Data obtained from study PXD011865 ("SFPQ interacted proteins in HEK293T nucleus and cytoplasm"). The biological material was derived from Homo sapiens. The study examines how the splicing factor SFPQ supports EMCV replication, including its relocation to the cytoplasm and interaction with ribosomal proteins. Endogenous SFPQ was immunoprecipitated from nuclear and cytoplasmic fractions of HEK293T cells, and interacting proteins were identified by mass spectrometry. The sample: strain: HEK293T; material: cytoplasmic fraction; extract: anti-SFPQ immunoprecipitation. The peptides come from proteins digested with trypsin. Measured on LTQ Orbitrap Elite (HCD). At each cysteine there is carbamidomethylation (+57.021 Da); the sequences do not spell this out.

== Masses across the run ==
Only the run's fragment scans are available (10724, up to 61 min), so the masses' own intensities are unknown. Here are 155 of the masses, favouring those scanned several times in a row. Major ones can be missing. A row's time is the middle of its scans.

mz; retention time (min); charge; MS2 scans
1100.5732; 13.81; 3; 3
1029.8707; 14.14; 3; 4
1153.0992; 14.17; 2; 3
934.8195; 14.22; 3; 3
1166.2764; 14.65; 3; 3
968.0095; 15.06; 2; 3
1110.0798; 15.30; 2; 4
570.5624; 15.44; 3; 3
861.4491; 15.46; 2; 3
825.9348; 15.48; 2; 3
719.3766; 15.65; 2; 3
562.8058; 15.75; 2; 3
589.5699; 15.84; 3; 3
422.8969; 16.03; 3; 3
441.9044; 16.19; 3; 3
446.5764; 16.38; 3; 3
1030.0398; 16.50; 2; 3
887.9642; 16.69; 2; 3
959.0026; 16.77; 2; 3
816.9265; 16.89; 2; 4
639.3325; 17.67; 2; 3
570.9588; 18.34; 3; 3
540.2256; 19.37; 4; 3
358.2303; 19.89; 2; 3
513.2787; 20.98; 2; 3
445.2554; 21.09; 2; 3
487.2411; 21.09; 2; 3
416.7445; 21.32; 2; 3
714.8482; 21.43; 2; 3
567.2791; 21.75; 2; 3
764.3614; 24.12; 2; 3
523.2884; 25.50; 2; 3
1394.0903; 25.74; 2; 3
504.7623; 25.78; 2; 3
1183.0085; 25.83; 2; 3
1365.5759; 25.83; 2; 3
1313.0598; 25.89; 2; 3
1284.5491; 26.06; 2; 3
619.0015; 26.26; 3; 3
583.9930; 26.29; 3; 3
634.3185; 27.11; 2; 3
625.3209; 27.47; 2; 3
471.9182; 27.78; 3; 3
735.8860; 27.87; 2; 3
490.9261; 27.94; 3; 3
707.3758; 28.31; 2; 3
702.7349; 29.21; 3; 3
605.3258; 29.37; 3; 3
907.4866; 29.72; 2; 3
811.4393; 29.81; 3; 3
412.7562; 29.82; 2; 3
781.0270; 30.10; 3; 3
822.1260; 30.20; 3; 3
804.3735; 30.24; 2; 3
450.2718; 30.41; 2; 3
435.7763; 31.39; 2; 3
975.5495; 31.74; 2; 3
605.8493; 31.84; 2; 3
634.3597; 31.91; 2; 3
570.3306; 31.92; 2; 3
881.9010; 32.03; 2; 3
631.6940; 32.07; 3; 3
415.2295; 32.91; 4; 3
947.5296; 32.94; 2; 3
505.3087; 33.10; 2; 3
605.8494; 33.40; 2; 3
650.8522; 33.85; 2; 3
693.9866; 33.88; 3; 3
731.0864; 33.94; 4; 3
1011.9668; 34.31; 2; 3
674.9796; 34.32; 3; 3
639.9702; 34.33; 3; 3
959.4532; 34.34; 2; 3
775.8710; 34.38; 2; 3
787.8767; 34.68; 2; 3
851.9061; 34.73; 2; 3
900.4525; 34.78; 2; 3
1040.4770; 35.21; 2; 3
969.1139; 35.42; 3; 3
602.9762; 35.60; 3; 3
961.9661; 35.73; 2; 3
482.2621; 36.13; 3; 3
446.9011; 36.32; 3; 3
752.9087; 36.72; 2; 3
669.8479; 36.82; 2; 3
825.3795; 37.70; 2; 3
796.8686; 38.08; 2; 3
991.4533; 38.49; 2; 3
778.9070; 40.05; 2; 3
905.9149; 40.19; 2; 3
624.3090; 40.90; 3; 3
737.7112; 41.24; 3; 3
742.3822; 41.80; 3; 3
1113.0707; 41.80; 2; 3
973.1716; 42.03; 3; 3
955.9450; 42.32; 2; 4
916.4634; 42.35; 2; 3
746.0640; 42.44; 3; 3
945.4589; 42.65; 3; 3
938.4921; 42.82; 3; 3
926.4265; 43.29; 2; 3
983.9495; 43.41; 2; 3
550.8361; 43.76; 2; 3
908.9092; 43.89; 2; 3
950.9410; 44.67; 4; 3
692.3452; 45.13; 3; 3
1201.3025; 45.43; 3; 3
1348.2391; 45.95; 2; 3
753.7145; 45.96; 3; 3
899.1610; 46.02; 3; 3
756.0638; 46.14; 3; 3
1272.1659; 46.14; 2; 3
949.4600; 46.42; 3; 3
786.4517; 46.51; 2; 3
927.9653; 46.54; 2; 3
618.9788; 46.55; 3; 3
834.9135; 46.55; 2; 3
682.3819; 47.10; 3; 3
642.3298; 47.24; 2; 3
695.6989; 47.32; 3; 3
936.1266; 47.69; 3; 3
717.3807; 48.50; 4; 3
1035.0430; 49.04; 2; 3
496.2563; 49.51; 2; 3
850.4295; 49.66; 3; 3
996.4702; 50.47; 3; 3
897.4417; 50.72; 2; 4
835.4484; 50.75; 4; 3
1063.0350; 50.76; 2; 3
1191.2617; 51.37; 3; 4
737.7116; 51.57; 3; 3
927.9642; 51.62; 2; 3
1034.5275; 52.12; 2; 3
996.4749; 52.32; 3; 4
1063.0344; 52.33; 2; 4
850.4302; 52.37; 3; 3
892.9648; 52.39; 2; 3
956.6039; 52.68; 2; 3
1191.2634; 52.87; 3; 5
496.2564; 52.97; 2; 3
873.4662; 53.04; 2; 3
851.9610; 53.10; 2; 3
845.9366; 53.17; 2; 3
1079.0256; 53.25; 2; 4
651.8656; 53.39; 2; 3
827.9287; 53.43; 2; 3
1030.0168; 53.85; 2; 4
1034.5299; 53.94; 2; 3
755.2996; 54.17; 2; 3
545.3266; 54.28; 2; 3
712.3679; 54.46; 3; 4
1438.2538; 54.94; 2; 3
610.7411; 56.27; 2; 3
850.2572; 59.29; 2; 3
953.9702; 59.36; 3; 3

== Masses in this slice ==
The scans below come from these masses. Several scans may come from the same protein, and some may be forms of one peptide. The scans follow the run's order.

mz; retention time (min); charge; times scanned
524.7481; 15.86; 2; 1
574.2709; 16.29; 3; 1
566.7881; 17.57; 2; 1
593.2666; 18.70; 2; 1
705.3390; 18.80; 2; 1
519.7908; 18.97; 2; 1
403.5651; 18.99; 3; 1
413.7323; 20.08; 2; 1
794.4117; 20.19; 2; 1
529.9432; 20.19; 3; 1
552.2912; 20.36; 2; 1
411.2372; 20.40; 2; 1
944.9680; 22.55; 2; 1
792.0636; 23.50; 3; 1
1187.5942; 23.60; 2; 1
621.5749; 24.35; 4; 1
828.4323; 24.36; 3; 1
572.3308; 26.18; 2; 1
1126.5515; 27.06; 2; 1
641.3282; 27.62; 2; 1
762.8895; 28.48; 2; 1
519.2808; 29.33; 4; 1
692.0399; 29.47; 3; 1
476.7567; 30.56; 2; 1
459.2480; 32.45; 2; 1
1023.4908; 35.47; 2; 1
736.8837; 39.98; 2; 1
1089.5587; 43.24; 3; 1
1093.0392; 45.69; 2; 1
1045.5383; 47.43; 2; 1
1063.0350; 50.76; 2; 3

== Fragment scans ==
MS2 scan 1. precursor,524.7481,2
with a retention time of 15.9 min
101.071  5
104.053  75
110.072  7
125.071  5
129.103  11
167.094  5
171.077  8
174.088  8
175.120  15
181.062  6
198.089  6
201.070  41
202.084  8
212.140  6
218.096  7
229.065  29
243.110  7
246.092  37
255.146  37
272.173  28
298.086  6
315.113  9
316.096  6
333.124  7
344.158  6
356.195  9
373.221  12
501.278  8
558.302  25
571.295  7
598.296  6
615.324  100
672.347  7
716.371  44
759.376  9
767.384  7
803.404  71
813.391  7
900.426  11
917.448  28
Assigned peaks:
immonium Q	101.07
immonium M	104.05
NS-CO internal	174.09
y1	175.12
NS internal	202.08
a2	218.10
b2-NH3	229.07
GGQ internal	243.11
b2	246.09
y2-NH3	255.15
y2	272.17
b3-H2O	315.11
b3-NH3	316.10
b3	333.12
TGGQ internal	344.16
y3-NH3	356.20
y3	373.22
y4	501.28
y5	558.30
y6-NH3	598.30
y6	615.32
y7	716.37
y8	803.40
y9-NH3	900.43
y9	917.45
Hits:
1. MNSTGGQTPR (0.99)

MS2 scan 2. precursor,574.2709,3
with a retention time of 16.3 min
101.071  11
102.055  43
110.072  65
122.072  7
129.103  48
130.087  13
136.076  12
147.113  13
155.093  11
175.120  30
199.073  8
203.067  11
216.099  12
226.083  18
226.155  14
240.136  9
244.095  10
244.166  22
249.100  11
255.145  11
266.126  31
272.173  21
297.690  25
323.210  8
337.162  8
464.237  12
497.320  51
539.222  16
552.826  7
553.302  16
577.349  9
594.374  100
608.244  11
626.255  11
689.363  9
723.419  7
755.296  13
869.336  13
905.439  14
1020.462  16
Assigned peaks:
immonium Q	101.07
immonium E	102.06
immonium H	110.07
y1	175.12
SD internal	203.07
EN-CO internal	216.10
EN-H2O internal	226.08
PK internal	226.16
EN internal	244.10
b2-NH3	249.10
y2-NH3	255.15
b2	266.13
y2	272.17
y5 2+	297.69
PPK internal	323.21
b3	337.16
y4	497.32
b5	539.22
y5-NH3	577.35
y5	594.37
b6-H2O	608.24
b6	626.26
y6	723.42
b7	755.30
b8	869.34
Hits:
1. HQASDSENEEPPKPR (0.99)

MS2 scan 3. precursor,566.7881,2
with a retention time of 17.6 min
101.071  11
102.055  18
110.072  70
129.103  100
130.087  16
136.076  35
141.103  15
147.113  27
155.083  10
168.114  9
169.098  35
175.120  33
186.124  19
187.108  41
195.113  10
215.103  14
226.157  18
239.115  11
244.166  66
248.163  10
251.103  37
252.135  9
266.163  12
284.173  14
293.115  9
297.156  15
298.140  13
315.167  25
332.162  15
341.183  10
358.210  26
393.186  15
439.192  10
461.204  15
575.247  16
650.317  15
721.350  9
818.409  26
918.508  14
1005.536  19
Assigned peaks:
immonium E	102.06
y1-H2O	129.10
y1-NH3	130.09
immonium Y	136.08
y1	147.11
b2-H2O	168.11
b2-NH3	169.10
b2	186.12
y2-H2O	226.16
y2	244.17
b3-H2O	297.16
b3-NH3	298.14
b3	315.17
PAY internal	332.16
y3-NH3	341.18
y3	358.21
EPAY internal	461.20
PAYEN internal	575.25
y5	650.32
y6	721.35
y7	818.41
Hits:
1. KGEPAYENPK (0.99)

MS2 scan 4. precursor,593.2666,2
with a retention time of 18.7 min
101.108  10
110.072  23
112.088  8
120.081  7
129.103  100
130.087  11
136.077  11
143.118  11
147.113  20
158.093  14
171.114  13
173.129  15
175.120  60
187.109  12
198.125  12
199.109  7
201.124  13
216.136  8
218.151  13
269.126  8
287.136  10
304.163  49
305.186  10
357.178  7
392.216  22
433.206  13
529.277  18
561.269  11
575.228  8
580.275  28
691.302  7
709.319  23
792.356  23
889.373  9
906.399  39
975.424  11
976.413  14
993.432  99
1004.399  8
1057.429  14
Assigned peaks:
a1	101.11
immonium R-NH3	112.09
immonium F	120.08
y1-NH3	158.09
y1	175.12
b2-H2O	198.13
b2-NH3	199.11
b2	216.14
y2-NH3	287.14
y2	304.16
y3	433.21
prec-CH4SO 2+	561.27
y4	580.28
y5-H2O	691.30
y5	709.32
y6-CH4SO	792.36
y7-CH4SO	906.40
y8-CH4SO	993.43
y8	1057.43
Hits:
1. KSNM[+15.9949]EFEER (0.99)

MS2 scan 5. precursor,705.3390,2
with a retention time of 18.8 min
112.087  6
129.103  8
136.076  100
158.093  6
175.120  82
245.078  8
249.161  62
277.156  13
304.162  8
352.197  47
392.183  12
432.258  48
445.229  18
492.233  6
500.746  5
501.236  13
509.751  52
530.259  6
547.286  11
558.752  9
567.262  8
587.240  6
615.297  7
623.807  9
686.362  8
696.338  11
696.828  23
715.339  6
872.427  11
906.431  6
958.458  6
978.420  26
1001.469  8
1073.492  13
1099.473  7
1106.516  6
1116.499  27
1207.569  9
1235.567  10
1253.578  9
Assigned peaks:
immonium R-NH3	112.09
immonium Y	136.08
y1-NH3	158.09
y1	175.12
DE internal	245.08
a2	249.16
b2	277.16
y2	304.16
y5 2+	352.20
b3	392.18
y3	432.26
y7 2+	445.23
y8-H2O 2+	500.75
y8-NH3 2+	501.24
y8 2+	509.75
y4-NH3	530.26
y4	547.29
y9-NH3 2+	558.75
y9 2+	567.26
y10-NH3 2+	615.30
y10 2+	623.81
y5-NH3	686.36
prec-H2O 2+	696.34
prec-NH3 2+	696.83
y7-NH3	872.43
b8	978.42
y8-NH3	1001.47
b9	1106.52
y9-NH3	1116.50
a10	1207.57
b10	1235.57
Hits:
1. YLDEADRDKER (0.99)

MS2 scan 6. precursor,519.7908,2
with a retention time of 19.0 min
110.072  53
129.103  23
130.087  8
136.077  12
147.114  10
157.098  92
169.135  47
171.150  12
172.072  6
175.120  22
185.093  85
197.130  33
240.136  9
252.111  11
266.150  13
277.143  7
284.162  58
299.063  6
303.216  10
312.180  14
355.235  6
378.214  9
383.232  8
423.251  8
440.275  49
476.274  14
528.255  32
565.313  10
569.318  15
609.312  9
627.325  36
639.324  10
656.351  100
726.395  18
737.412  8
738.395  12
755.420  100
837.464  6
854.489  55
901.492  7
Assigned peaks:
immonium H	110.07
y1-H2O	129.10
y1-NH3	130.09
y1	147.11
a2	157.10
PV-CO internal	169.14
b2	185.09
PV internal	197.13
b3-H2O	266.15
b3	284.16
y2	303.22
a4	355.24
y6 2+	378.21
b4	383.23
y3-NH3	423.25
y3	440.28
y8 2+	476.27
y4	569.32
y5-NH3	639.32
y5	656.35
y6-H2O	737.41
y6-NH3	738.40
y6	755.42
y7-NH3	837.46
y7	854.49
Hits:
1. SPVVSEHRK (0.99)

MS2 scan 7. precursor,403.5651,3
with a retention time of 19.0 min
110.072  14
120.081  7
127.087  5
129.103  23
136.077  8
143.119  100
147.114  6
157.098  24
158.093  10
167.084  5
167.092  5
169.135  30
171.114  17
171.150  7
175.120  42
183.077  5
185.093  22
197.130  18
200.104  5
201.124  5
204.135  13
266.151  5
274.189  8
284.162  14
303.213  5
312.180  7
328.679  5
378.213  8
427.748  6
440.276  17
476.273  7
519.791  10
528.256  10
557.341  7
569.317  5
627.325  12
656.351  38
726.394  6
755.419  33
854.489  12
Against scan 6, the neutral mass is about 170.11 Da heavier. Shared peaks include that scan's y2, y3, y4, y5, y6, y6 2+, y7 and y8 2+.
Assigned peaks:
immonium H	110.07
y1-H2O	129.10
a2	143.12
y1	147.11
SP-CO internal	157.10
SP-H2O internal	167.08
PV-CO internal	169.14
b2	171.11
SP internal	185.09
PV internal	197.13
IS internal	201.12
SPV-H2O internal	266.15
SPV internal	284.16
y2	303.21
y5 2+	328.68
y6 2+	378.21
y7 2+	427.75
y3	440.28
y8 2+	476.27
y9 2+	519.79
y4	569.32
y5	656.35
y6	755.42
y7	854.49
Hits:
1. GISPVVSEHRK (0.99)

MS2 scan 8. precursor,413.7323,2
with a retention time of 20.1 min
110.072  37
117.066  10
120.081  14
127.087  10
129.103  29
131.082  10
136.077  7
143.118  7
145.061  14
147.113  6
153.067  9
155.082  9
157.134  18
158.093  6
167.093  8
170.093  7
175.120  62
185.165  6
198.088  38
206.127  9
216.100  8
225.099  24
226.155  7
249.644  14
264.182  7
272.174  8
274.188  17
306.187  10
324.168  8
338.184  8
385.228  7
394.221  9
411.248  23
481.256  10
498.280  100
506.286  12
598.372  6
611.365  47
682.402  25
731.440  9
Assigned peaks:
immonium H	110.07
a2	117.07
b2	145.06
y1-NH3	158.09
y1	175.12
b3-H2O	198.09
b3	216.10
SH internal	225.10
y4 2+	249.64
y2	274.19
y5 2+	306.19
SHV internal	324.17
LSH internal	338.18
y3-NH3	394.22
y3	411.25
y4-NH3	481.26
y4	498.28
y5	611.37
y6	682.40
Hits:
1. GSALSHVR (0.99)

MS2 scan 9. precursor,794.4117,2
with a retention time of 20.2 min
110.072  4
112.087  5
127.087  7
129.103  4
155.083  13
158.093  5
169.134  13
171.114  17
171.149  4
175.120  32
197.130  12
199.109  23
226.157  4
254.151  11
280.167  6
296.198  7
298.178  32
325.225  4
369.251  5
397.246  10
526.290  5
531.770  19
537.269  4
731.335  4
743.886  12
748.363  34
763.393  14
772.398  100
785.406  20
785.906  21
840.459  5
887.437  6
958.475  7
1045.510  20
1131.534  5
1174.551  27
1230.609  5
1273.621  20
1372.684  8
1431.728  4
Assigned peaks:
immonium R-NH3	112.09
y1-NH3	158.09
PV-CO internal	169.13
a2	171.11
y1	175.12
PV internal	197.13
b2	199.11
b3-H2O	280.17
PVV internal	296.20
b3	298.18
a4	369.25
b4	397.25
b5	526.29
y10 2+	531.77
y5	537.27
y7-NH3	731.34
y14 2+	743.89
y7	748.36
prec-H2O 2+	785.41
prec-NH3 2+	785.91
b8	840.46
y8-NH3	887.44
y9-NH3	958.48
y10-NH3	1045.51
y11-NH3	1174.55
y12-NH3	1273.62
y13-NH3	1372.68
Hits:
1. TPVVESARPNSTSSR (0.99)

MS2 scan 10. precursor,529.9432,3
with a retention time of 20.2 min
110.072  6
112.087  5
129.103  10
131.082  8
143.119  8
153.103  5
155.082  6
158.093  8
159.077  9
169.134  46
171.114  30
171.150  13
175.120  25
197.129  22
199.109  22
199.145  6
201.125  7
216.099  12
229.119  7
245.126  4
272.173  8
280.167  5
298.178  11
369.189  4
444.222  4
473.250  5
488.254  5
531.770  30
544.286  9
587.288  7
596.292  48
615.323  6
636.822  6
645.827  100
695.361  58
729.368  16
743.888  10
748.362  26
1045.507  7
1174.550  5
Same neutral mass as scan 9, in a different charge state and at about the same time. The peaks in common include scan 9's b2, b3, y1, y7, y10 2+ and y14 2+.
Assigned peaks:
immonium R-NH3	112.09
SA-CO internal	131.08
y1-NH3	158.09
SA internal	159.08
PV-CO internal	169.13
a2	171.11
VV-CO internal	171.15
y1	175.12
PV internal	197.13
b2	199.11
VV internal	199.15
VE-CO internal	201.13
VE internal	229.12
y2-NH3	245.13
b3-H2O	280.17
b3	298.18
y8-NH3 2+	444.22
y9 2+	488.25
y10 2+	531.77
y11-H2O 2+	587.29
y11 2+	596.29
y12-H2O 2+	636.82
y12 2+	645.83
y13 2+	695.36
y14 2+	743.89
y7	748.36
y10-NH3	1045.51
y11-NH3	1174.55
Hits:
1. TPVVESARPNSTSSR (0.99)

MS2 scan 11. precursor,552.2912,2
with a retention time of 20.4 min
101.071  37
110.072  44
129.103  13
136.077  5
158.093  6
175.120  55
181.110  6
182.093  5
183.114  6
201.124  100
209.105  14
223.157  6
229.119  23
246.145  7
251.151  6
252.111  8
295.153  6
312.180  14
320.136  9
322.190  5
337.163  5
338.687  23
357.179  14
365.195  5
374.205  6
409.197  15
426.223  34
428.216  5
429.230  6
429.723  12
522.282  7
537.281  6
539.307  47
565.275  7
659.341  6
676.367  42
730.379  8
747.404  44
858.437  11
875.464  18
Assigned peaks:
immonium Q	101.07
immonium H	110.07
y1-NH3	158.09
y1	175.12
AH-CO internal	181.11
a2	201.12
AH internal	209.11
HI-CO internal	223.16
b2	229.12
HI internal	251.15
NH internal	252.11
y2-NH3	295.15
y2	312.18
AHI internal	322.19
QAH internal	337.16
y5 2+	338.69
b3	357.18
HIN internal	365.20
y6 2+	374.21
y3-NH3	409.20
y3	426.22
b4	428.22
y7-NH3 2+	429.72
y4-NH3	522.28
a5	537.28
y4	539.31
b5	565.28
y5-NH3	659.34
y5	676.37
y6-NH3	730.38
y6	747.40
y7-NH3	858.44
y7	875.46
Hits:
1. DLQAHINHR (0.99)

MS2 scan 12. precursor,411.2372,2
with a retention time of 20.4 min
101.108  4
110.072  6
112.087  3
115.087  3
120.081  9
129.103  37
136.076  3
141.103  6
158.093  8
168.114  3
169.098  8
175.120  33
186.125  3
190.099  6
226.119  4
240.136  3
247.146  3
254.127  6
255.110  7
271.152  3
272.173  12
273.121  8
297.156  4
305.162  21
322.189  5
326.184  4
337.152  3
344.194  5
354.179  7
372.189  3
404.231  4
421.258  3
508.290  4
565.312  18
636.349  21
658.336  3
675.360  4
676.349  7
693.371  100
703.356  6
Assigned peaks:
a1	101.11
immonium R-NH3	112.09
immonium F	120.08
y1-NH3	158.09
b2-H2O	168.11
b2-NH3	169.10
y1	175.12
b2	186.13
b3-NH3	240.14
VF internal	247.15
GAGS internal	273.12
b4-NH3	297.16
y2-NH3	305.16
y2	322.19
y3-NH3	404.23
y3	421.26
y4	508.29
y5	565.31
y6	636.35
y7-H2O	675.36
y7-NH3	676.35
y7	693.37
Hits:
1. KGAGSVFR (0.99)

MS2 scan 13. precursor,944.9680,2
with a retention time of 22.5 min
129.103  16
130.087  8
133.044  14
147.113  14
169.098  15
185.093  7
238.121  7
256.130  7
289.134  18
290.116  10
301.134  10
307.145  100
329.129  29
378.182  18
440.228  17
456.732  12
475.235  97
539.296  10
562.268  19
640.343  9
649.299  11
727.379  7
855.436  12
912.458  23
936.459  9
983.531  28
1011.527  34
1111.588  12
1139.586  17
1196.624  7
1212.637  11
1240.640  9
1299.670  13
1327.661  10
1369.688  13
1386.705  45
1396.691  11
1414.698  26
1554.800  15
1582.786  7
Assigned peaks:
y1-H2O	129.10
y1-NH3	130.09
immonium C(cam)	133.04
y1	147.11
PA internal	169.10
SP internal	185.09
SPA-H2O internal	238.12
SPA internal	256.13
y2-H2O	289.13
y2-NH3	290.12
y2	307.15
PAC internal	329.13
y3	378.18
b4	440.23
b9 2+	456.73
y4	475.24
b5	539.30
y5	562.27
b6	640.34
y6	649.30
b7	727.38
b8	855.44
b9	912.46
prec-NH3 2+	936.46
a10	983.53
b10	1011.53
a11	1111.59
b11	1139.59
a12	1212.64
b12	1240.64
a13	1299.67
b13	1327.66
a14	1386.71
b14-H2O	1396.69
b14	1414.70
a16	1554.80
b16	1582.79
Hits:
1. RGPEVTSQGVQTSSPACK (0.99)

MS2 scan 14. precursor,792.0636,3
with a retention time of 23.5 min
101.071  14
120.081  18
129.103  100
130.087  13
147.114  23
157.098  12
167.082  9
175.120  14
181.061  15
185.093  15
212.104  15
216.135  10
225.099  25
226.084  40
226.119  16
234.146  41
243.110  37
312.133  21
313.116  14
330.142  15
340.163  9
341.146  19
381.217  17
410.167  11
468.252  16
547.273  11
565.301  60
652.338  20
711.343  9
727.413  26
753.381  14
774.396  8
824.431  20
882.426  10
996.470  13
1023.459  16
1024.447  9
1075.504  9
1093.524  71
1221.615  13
Assigned peaks:
a1	101.07
immonium F	120.08
y1-H2O	129.10
y1-NH3	130.09
y1	147.11
SP-CO internal	157.10
SP-H2O internal	167.08
SP internal	185.09
PN internal	212.10
y2-H2O	216.14
b2-H2O	225.10
b2-NH3	226.08
PAG internal	226.12
y2	234.15
b2	243.11
b3-H2O	312.13
b3-NH3	313.12
b3	330.14
PAGN internal	340.16
PNE internal	341.15
y3	381.22
b4-NH3	410.17
y4	468.25
y5	565.30
y6	652.34
y7	753.38
y8	882.43
y9	996.47
b10-NH3	1023.46
y10-H2O	1075.50
y10	1093.52
y11	1221.62
Hits:
1. QNSPAGNKENIKPNETSPSFSK (0.99)

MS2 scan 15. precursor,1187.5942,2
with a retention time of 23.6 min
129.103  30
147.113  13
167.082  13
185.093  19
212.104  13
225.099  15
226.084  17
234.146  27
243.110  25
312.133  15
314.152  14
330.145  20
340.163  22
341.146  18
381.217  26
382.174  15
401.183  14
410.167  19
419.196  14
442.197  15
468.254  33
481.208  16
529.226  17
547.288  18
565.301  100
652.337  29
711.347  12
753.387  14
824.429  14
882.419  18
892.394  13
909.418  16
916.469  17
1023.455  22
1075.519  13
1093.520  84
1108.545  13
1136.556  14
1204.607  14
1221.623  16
Same neutral mass as scan 14, at another charge and at about the same time. Recurring here: scan 14's y3, y4, y5, y6, y7, y8, y10 and y11.
Assigned peaks:
y1-H2O	129.10
y1	147.11
SP-H2O internal	167.08
SP internal	185.09
PN internal	212.10
b2-H2O	225.10
b2-NH3	226.08
y2	234.15
b2	243.11
b3-H2O	312.13
b3	330.15
PAGN internal	340.16
PNE internal	341.15
y3	381.22
b4-NH3	410.17
SPSF internal	419.20
PNET internal	442.20
y4	468.25
b5-NH3	481.21
PNETS internal	529.23
y5-H2O	547.29
y5	565.30
y6	652.34
y7	753.39
y8	882.42
b9-NH3	909.42
b10-NH3	1023.46
y10-H2O	1075.52
y10	1093.52
b11-NH3	1136.56
y11-NH3	1204.61
y11	1221.62
Hits:
1. QNSPAGNKENIKPNETSPSFSK (0.99)

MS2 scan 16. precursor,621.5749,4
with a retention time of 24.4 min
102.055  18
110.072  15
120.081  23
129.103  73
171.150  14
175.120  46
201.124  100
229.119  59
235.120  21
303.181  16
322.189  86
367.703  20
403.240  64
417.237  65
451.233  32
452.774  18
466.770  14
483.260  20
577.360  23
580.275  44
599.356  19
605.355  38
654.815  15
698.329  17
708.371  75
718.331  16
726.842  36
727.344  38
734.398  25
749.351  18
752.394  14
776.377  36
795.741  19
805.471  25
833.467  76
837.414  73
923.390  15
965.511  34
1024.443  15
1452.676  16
Assigned peaks:
immonium E	102.06
immonium H	110.07
immonium F	120.08
y1	175.12
a2	201.12
b2	229.12
PH internal	235.12
y2	322.19
b7 2+	417.24
y3	451.23
b8 2+	466.77
y7 2+	483.26
y4	580.28
b5	599.36
y11 2+	654.82
y12 2+	698.33
y5	708.37
y13-NH3 2+	718.33
y13 2+	726.84
y13 2+ 13C	727.34
y20 3+	752.39
y14 2+	776.38
a7	805.47
b7	833.47
y6	837.41
y7	965.51
y13	1452.68
Hits:
1. VETLRPHVVGSGGNDKEKEEFR (0.99)

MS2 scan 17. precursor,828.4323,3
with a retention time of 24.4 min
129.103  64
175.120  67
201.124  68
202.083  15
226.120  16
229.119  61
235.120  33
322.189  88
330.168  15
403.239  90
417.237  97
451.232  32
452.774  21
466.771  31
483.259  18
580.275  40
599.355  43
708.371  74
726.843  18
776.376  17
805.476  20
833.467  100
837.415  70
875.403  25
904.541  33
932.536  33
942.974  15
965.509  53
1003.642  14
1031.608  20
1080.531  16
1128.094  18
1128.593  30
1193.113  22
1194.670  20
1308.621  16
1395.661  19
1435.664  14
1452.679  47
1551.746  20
The same neutral mass as scan 16, at another charge and at about the same time. The peaks in common include scan 16's y4, y5, y6, y7, y7 2+, y13, y13 2+ and y14 2+.
Assigned peaks:
y1	175.12
a2	201.12
GSG internal	202.08
y3 2+	226.12
b2	229.12
PH internal	235.12
y2	322.19
b3	330.17
b7 2+	417.24
y3	451.23
b8 2+	466.77
y7 2+	483.26
y4	580.28
b5	599.36
y5	708.37
y13 2+	726.84
y14 2+	776.38
a7	805.48
b7	833.47
y6	837.42
a8	904.54
b8	932.54
y17 2+	942.97
y7	965.51
b9	1031.61
y8	1080.53
y20 2+	1128.09
y20 2+ 13C	1128.59
y11	1308.62
y12	1395.66
y13-NH3	1435.66
y13	1452.68
y14	1551.75
Hits:
1. VETLRPHVVGSGGNDKEKEEFR (0.99)

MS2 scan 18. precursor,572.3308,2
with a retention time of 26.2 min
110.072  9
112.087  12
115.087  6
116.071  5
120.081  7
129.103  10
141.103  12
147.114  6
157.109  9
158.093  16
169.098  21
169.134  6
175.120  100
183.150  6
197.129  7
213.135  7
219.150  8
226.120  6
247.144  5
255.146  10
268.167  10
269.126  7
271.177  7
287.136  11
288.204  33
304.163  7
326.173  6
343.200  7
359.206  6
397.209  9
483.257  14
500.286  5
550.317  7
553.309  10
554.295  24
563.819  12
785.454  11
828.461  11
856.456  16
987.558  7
Assigned peaks:
immonium R-NH3	112.09
y1-H2O	157.11
y1-NH3	158.09
y1	175.12
y2-NH3	271.18
y2	288.20
b3	359.21
prec-NH3 2+	563.82
y7	785.45
a8	828.46
b8	856.46
y9	987.56
Hits:
1. RTTPLSAEIR (0.90)

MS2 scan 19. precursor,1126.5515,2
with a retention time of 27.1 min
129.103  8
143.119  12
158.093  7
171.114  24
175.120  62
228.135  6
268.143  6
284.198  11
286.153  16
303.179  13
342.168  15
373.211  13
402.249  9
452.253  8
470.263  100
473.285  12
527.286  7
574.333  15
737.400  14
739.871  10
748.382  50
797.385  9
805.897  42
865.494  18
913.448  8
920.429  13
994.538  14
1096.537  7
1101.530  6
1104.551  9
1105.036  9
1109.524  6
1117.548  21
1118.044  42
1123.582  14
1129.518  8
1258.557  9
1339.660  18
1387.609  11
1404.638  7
Assigned peaks:
a2	143.12
y1-NH3	158.09
b2	171.11
y1	175.12
VQ internal	228.14
b3	284.20
y2-NH3	286.15
y2	303.18
y3	402.25
y4	473.29
b5	527.29
y5	574.33
y6	737.40
y12-NH3 2+	739.87
y12 2+	748.38
y13-NH3 2+	797.39
y13 2+	805.90
y7	865.49
b8	913.45
y15 2+	920.43
y8	994.54
a10	1101.53
prec-H2O 2+	1117.55
prec-NH3 2+	1118.04
y9	1123.58
b10	1129.52
b11	1258.56
y11	1339.66
b12	1387.61
Hits:
1. VALENDDRSEEEKYTAVQR (0.99)

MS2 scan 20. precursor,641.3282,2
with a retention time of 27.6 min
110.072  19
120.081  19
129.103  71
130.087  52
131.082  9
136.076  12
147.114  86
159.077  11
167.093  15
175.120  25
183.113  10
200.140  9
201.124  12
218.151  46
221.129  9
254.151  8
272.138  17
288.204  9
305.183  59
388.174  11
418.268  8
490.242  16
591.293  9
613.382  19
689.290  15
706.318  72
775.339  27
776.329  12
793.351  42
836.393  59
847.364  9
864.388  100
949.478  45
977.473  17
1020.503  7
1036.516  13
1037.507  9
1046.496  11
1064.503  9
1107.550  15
Assigned peaks:
immonium F	120.08
y1-H2O	129.10
y1-NH3	130.09
SA-CO internal	131.08
y1	147.11
SA internal	159.08
y2-H2O	200.14
y2-NH3	201.12
y2	218.15
b2	272.14
y3	305.18
b7-H2O 2+	388.17
y4	418.27
b4	490.24
b5	591.29
b6-NH3	689.29
b6	706.32
b7-H2O	775.34
b7-NH3	776.33
b7	793.35
a8	836.39
b8-NH3	847.36
b8	864.39
a9	949.48
b9	977.47
a10	1036.52
b10-H2O	1046.50
b10	1064.50
Hits:
1. RDAFTDSAISAK (0.99)

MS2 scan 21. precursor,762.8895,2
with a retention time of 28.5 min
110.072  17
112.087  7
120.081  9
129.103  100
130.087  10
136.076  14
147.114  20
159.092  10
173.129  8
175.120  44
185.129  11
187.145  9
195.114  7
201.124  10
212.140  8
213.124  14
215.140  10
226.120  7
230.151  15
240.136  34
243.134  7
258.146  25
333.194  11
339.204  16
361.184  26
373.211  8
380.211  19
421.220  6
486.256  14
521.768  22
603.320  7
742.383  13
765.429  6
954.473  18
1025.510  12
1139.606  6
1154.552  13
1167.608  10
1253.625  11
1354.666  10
Assigned peaks: none made
Hits: not identified

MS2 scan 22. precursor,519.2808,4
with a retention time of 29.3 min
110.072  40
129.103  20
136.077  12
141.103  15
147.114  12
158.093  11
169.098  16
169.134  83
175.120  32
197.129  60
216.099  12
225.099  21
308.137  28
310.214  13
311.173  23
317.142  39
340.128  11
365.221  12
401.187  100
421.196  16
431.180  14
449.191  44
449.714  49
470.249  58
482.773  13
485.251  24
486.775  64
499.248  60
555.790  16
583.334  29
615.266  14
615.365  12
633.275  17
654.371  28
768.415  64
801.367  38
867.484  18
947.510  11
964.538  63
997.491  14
Assigned peaks:
immonium H	110.07
PA-CO internal	141.10
y1-NH3	158.09
PA internal	169.10
PV-CO internal	169.13
y1	175.12
PV internal	197.13
b2	225.10
b6-H2O 2+	308.14
PVL internal	310.21
PVN internal	311.17
b6 2+	317.14
PAPV internal	365.22
b8 2+	401.19
a4	421.20
b4-H2O	431.18
b4	449.19
b9 2+	449.71
y4	470.25
y9 2+	482.77
b10 2+	499.25
b11 2+	555.79
y5	583.33
b6-H2O	615.27
b6	633.28
y6	654.37
y7	768.42
b8	801.37
y8	867.48
y9-NH3	947.51
y9	964.54
b10	997.49
Hits:
1. HSSHPSPAPVLPVNALGHTR (0.99)

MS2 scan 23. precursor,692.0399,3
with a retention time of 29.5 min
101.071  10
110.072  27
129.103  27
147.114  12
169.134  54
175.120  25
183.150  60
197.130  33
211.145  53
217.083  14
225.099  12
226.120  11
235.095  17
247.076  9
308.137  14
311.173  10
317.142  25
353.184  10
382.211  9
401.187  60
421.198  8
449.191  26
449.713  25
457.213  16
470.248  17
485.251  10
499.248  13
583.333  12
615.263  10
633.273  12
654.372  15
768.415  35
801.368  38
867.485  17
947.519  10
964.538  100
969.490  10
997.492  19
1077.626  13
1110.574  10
Same neutral mass as scan 22, in a different charge state and at about the same time. Shared peaks include scan 22's b10 2+, y1, y4, y5, y6, y7, y8 and y9.
Assigned peaks:
immonium H	110.07
PV-CO internal	169.13
y1	175.12
LP-CO internal	183.15
PV internal	197.13
LP internal	211.15
b2	225.10
b6-H2O 2+	308.14
PVN internal	311.17
b6 2+	317.14
PSPA internal	353.18
PVNA internal	382.21
b8 2+	401.19
a4	421.20
b4	449.19
b9 2+	449.71
y4	470.25
b10 2+	499.25
y5	583.33
b6-H2O	615.26
b6	633.27
y6	654.37
y7	768.42
b8	801.37
y8	867.49
y9-NH3	947.52
y9	964.54
a10	969.49
b10	997.49
y10	1077.63
b11	1110.57
Hits:
1. HSSHPSPAPVLPVNALGHTR (0.99)

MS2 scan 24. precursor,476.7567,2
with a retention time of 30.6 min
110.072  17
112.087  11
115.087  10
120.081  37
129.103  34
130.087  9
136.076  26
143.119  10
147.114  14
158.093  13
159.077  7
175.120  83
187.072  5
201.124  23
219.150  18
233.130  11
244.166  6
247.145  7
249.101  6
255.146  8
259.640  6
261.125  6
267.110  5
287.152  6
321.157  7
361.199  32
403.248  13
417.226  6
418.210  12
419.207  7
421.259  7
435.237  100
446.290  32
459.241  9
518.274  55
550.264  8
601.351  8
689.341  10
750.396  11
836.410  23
Assigned peaks:
immonium R-NH3	112.09
immonium F	120.08
immonium Y	136.08
y1-NH3	158.09
y1	175.12
a2	219.15
PY-CO internal	233.13
b2	247.15
b4 2+	259.64
PY internal	261.13
y2-NH3	321.16
b3	403.25
y3-H2O	417.23
y3-NH3	418.21
FRD internal	419.21
y3	435.24
b4	518.27
y4	550.26
y5-NH3	689.34
y6-NH3	836.41
Hits:
1. VFRDPYR (0.90)

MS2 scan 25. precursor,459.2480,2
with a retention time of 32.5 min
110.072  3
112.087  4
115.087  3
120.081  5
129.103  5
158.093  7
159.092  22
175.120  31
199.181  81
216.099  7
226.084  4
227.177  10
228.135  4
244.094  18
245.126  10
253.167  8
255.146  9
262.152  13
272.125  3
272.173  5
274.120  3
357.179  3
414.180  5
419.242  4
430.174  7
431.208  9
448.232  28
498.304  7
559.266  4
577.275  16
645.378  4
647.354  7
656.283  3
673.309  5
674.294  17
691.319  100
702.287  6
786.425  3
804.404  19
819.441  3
Assigned peaks:
immonium R-NH3	112.09
y1-NH3	158.09
immonium W	159.09
y1	175.12
a2	199.18
NE-CO internal	216.10
NE-H2O internal	226.08
b2	227.18
IN internal	228.14
NE internal	244.09
y2-NH3	245.13
y2	262.15
WS internal	274.12
INE internal	357.18
NEW internal	430.17
y3-NH3	431.21
y3	448.23
y4-H2O	559.27
y4	577.28
y5-H2O	673.31
y5-NH3	674.29
y5	691.32
y6	804.40
Hits:
1. LINEWSR (0.99)

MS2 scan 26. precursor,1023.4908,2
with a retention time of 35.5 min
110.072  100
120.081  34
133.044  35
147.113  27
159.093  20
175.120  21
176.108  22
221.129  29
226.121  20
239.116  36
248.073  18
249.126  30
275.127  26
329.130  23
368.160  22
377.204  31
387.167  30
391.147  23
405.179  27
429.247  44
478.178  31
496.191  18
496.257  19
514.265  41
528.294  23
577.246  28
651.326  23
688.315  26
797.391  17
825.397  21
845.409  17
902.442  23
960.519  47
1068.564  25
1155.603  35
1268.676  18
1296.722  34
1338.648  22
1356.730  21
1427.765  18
Assigned peaks:
immonium H	110.07
immonium F	120.08
immonium C(cam)	133.04
y1	147.11
a2	221.13
HT internal	239.12
CS internal	248.07
b2	249.13
HH internal	275.13
HTE internal	368.16
y3	377.20
b3-H2O	391.15
b4-H2O	478.18
b4	496.19
y4-H2O	496.26
y4	514.27
b5-H2O	577.25
y5	651.33
b7	845.41
y7	902.44
y11	1338.65
Hits:
1. FTCSVLHEGLHNHHTEK (0.99)

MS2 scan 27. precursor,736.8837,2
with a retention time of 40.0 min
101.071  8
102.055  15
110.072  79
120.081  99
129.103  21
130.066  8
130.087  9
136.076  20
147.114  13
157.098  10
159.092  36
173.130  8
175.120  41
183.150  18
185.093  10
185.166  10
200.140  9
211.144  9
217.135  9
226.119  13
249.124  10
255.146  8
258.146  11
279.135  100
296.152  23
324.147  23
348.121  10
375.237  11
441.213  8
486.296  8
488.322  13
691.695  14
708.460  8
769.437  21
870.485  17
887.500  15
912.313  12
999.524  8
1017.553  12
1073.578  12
Assigned peaks:
a2	157.10
immonium W	159.09
y1	175.12
b2	185.09
y2-NH3	255.15
y9-NH3	870.49
y9	887.50
y10	1073.58
Hits:
1. PSGGTWSSVVSGVPR (0.65)
2. none of these (0.35)

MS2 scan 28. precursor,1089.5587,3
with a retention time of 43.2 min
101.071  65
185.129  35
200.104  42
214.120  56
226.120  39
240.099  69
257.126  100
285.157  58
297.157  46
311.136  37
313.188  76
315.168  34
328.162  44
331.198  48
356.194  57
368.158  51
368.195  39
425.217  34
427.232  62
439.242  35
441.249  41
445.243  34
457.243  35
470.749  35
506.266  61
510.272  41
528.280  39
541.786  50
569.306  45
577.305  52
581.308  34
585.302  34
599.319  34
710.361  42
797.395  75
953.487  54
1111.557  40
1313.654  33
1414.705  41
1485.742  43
Assigned peaks:
immonium Q	101.07
b2	185.13
y4-H2O 2+	214.12
AAAA internal	285.16
b3	313.19
AAAT internal	315.17
AQQ internal	328.16
y3	331.20
y4-H2O	427.23
b4	441.25
y4	445.24
b5	569.31
y6	710.36
y7	797.40
y9	953.49
y11	1111.56
y13	1313.65
y14	1414.71
y15	1485.74
Hits:
1. LAQQQASAAAAAAAATAAATAATTTSAGVSHQNPSK (0.90)

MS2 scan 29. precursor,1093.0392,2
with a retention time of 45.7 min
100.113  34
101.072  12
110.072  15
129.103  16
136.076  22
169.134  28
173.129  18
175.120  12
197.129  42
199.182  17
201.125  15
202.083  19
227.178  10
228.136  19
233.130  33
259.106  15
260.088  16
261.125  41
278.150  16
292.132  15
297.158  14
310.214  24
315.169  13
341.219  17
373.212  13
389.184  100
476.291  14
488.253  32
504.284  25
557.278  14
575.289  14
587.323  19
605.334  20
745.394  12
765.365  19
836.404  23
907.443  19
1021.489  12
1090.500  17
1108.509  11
Assigned peaks: none made
Hits: no peptide assigned

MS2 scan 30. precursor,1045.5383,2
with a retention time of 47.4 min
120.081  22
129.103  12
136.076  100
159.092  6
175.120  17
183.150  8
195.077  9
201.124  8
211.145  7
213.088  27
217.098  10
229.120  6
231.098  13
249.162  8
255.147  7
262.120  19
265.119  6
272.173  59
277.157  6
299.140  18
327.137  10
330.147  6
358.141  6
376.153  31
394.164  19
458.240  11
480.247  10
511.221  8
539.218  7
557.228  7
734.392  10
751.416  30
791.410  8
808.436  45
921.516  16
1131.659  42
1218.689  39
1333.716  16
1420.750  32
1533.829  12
Assigned peaks:
immonium Y	136.08
y1	175.12
PL-CO internal	183.15
LS internal	201.12
PL internal	211.15
b2-H2O	213.09
b2	231.10
YL-CO internal	249.16
y2-NH3	255.15
TY internal	265.12
y2	272.17
YL internal	277.16
YY-CO internal	299.14
YY internal	327.14
b3-H2O	376.15
b3	394.16
y4	458.24
PPVGE internal	480.25
b4-H2O	539.22
b4	557.23
y7-NH3	734.39
y7	751.42
y8-NH3	791.41
y8	808.44
y9	921.52
y11	1131.66
y12	1218.69
y13	1333.72
y14	1420.75
y15	1533.83
Hits:
1. ETYYLSDSPLLGPPVGEPR (0.90)

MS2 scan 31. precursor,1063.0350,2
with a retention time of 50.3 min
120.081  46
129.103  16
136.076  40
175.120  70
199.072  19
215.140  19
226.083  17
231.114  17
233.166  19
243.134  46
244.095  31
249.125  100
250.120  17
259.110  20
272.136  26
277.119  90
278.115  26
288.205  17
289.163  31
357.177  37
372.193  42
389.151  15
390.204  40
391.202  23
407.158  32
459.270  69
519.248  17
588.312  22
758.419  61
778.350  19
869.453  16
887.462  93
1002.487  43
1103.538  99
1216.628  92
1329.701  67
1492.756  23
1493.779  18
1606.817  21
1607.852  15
Assigned peaks: none made
Hits: unassigned

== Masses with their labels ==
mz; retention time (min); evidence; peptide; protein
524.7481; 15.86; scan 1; MNSTGGQTPR; IWS1
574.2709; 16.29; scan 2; HQASDSENEEPPKPR; IWS1
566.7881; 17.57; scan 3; KGEPAYENPK; AUTS2
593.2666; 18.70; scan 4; KSNM[+15.9949]EFEER; HMG20A
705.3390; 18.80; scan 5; YLDEADRDKER; HMG20A
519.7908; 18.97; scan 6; SPVVSEHRK; ATXN2
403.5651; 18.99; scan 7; GISPVVSEHRK; ATXN2
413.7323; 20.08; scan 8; GSALSHVR; LSM12
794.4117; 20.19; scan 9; TPVVESARPNSTSSR; AUTS2
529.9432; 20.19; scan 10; TPVVESARPNSTSSR; AUTS2
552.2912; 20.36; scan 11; DLQAHINHR; CBLL1
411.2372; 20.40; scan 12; KGAGSVFR; RPL8
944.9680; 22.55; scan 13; RGPEVTSQGVQTSSPACK; ATXN2
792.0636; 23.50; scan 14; QNSPAGNKENIKPNETSPSFSK; ATXN2
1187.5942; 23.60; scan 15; QNSPAGNKENIKPNETSPSFSK; ATXN2
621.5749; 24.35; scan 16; VETLRPHVVGSGGNDKEKEEFR; MARK2
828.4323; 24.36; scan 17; VETLRPHVVGSGGNDKEKEEFR; MARK2
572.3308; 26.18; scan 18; RTTPLSAEIR; AUTS2
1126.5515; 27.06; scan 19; VALENDDRSEEEKYTAVQR; ATXN2
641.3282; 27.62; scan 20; RDAFTDSAISAK; ATXN2
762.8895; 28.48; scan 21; unassigned; -
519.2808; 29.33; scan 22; HSSHPSPAPVLPVNALGHTR; AUTS2
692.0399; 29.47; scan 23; HSSHPSPAPVLPVNALGHTR; AUTS2
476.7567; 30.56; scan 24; VFRDPYR; RPL8
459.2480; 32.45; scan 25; LINEWSR; IWS1
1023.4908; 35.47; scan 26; FTCSVLHEGLHNHHTEK; -
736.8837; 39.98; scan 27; PSGGTWSSVVSGVPR (uncertain); ATXN2, if the peptide is right
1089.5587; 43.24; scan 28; LAQQQASAAAAAAAATAAATAATTTSAGVSHQNPSK; TBL1X
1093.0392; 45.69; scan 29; unassigned; -
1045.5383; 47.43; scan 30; ETYYLSDSPLLGPPVGEPR; GTSE1
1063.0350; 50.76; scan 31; unassigned; -

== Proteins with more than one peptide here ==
- Scans 1, 2 and 25: 3 peptides of Protein IWS1 homolog (IWS1, Q96ST2). These scans cover residues 193-207, 681-687 and 718-727 of its 819 residues.
- Scans 3, 9, 10, 18, 22 and 23: 4 peptides of Autism susceptibility gene 2 protein (AUTS2, Q8WXX7). These scans cover residues 851-870, 946-960, 966-975 and 1236-1245 of its 1259 residues.
- Scans 4 and 5: 2 peptides of High mobility group protein 20A (HMG20A, Q9NP66). These scans cover residues 152-162 and 241-249 of its 347 residues.
- Scans 6, 7, 13, 14, 15, 19 and 20: 6 peptides of Ataxin-2 (ATXN2, Q99700). These scans cover residues 350-361, 458-476, 756-777, 782-792 and 876-893 of its 1313 residues. Scan 27 may belong here too.
- Scans 12 and 24: 2 peptides of Large ribosomal subunit protein uL2 (RPL8, P62917). These scans cover residues 10-17 and 62-68 of its 257 residues.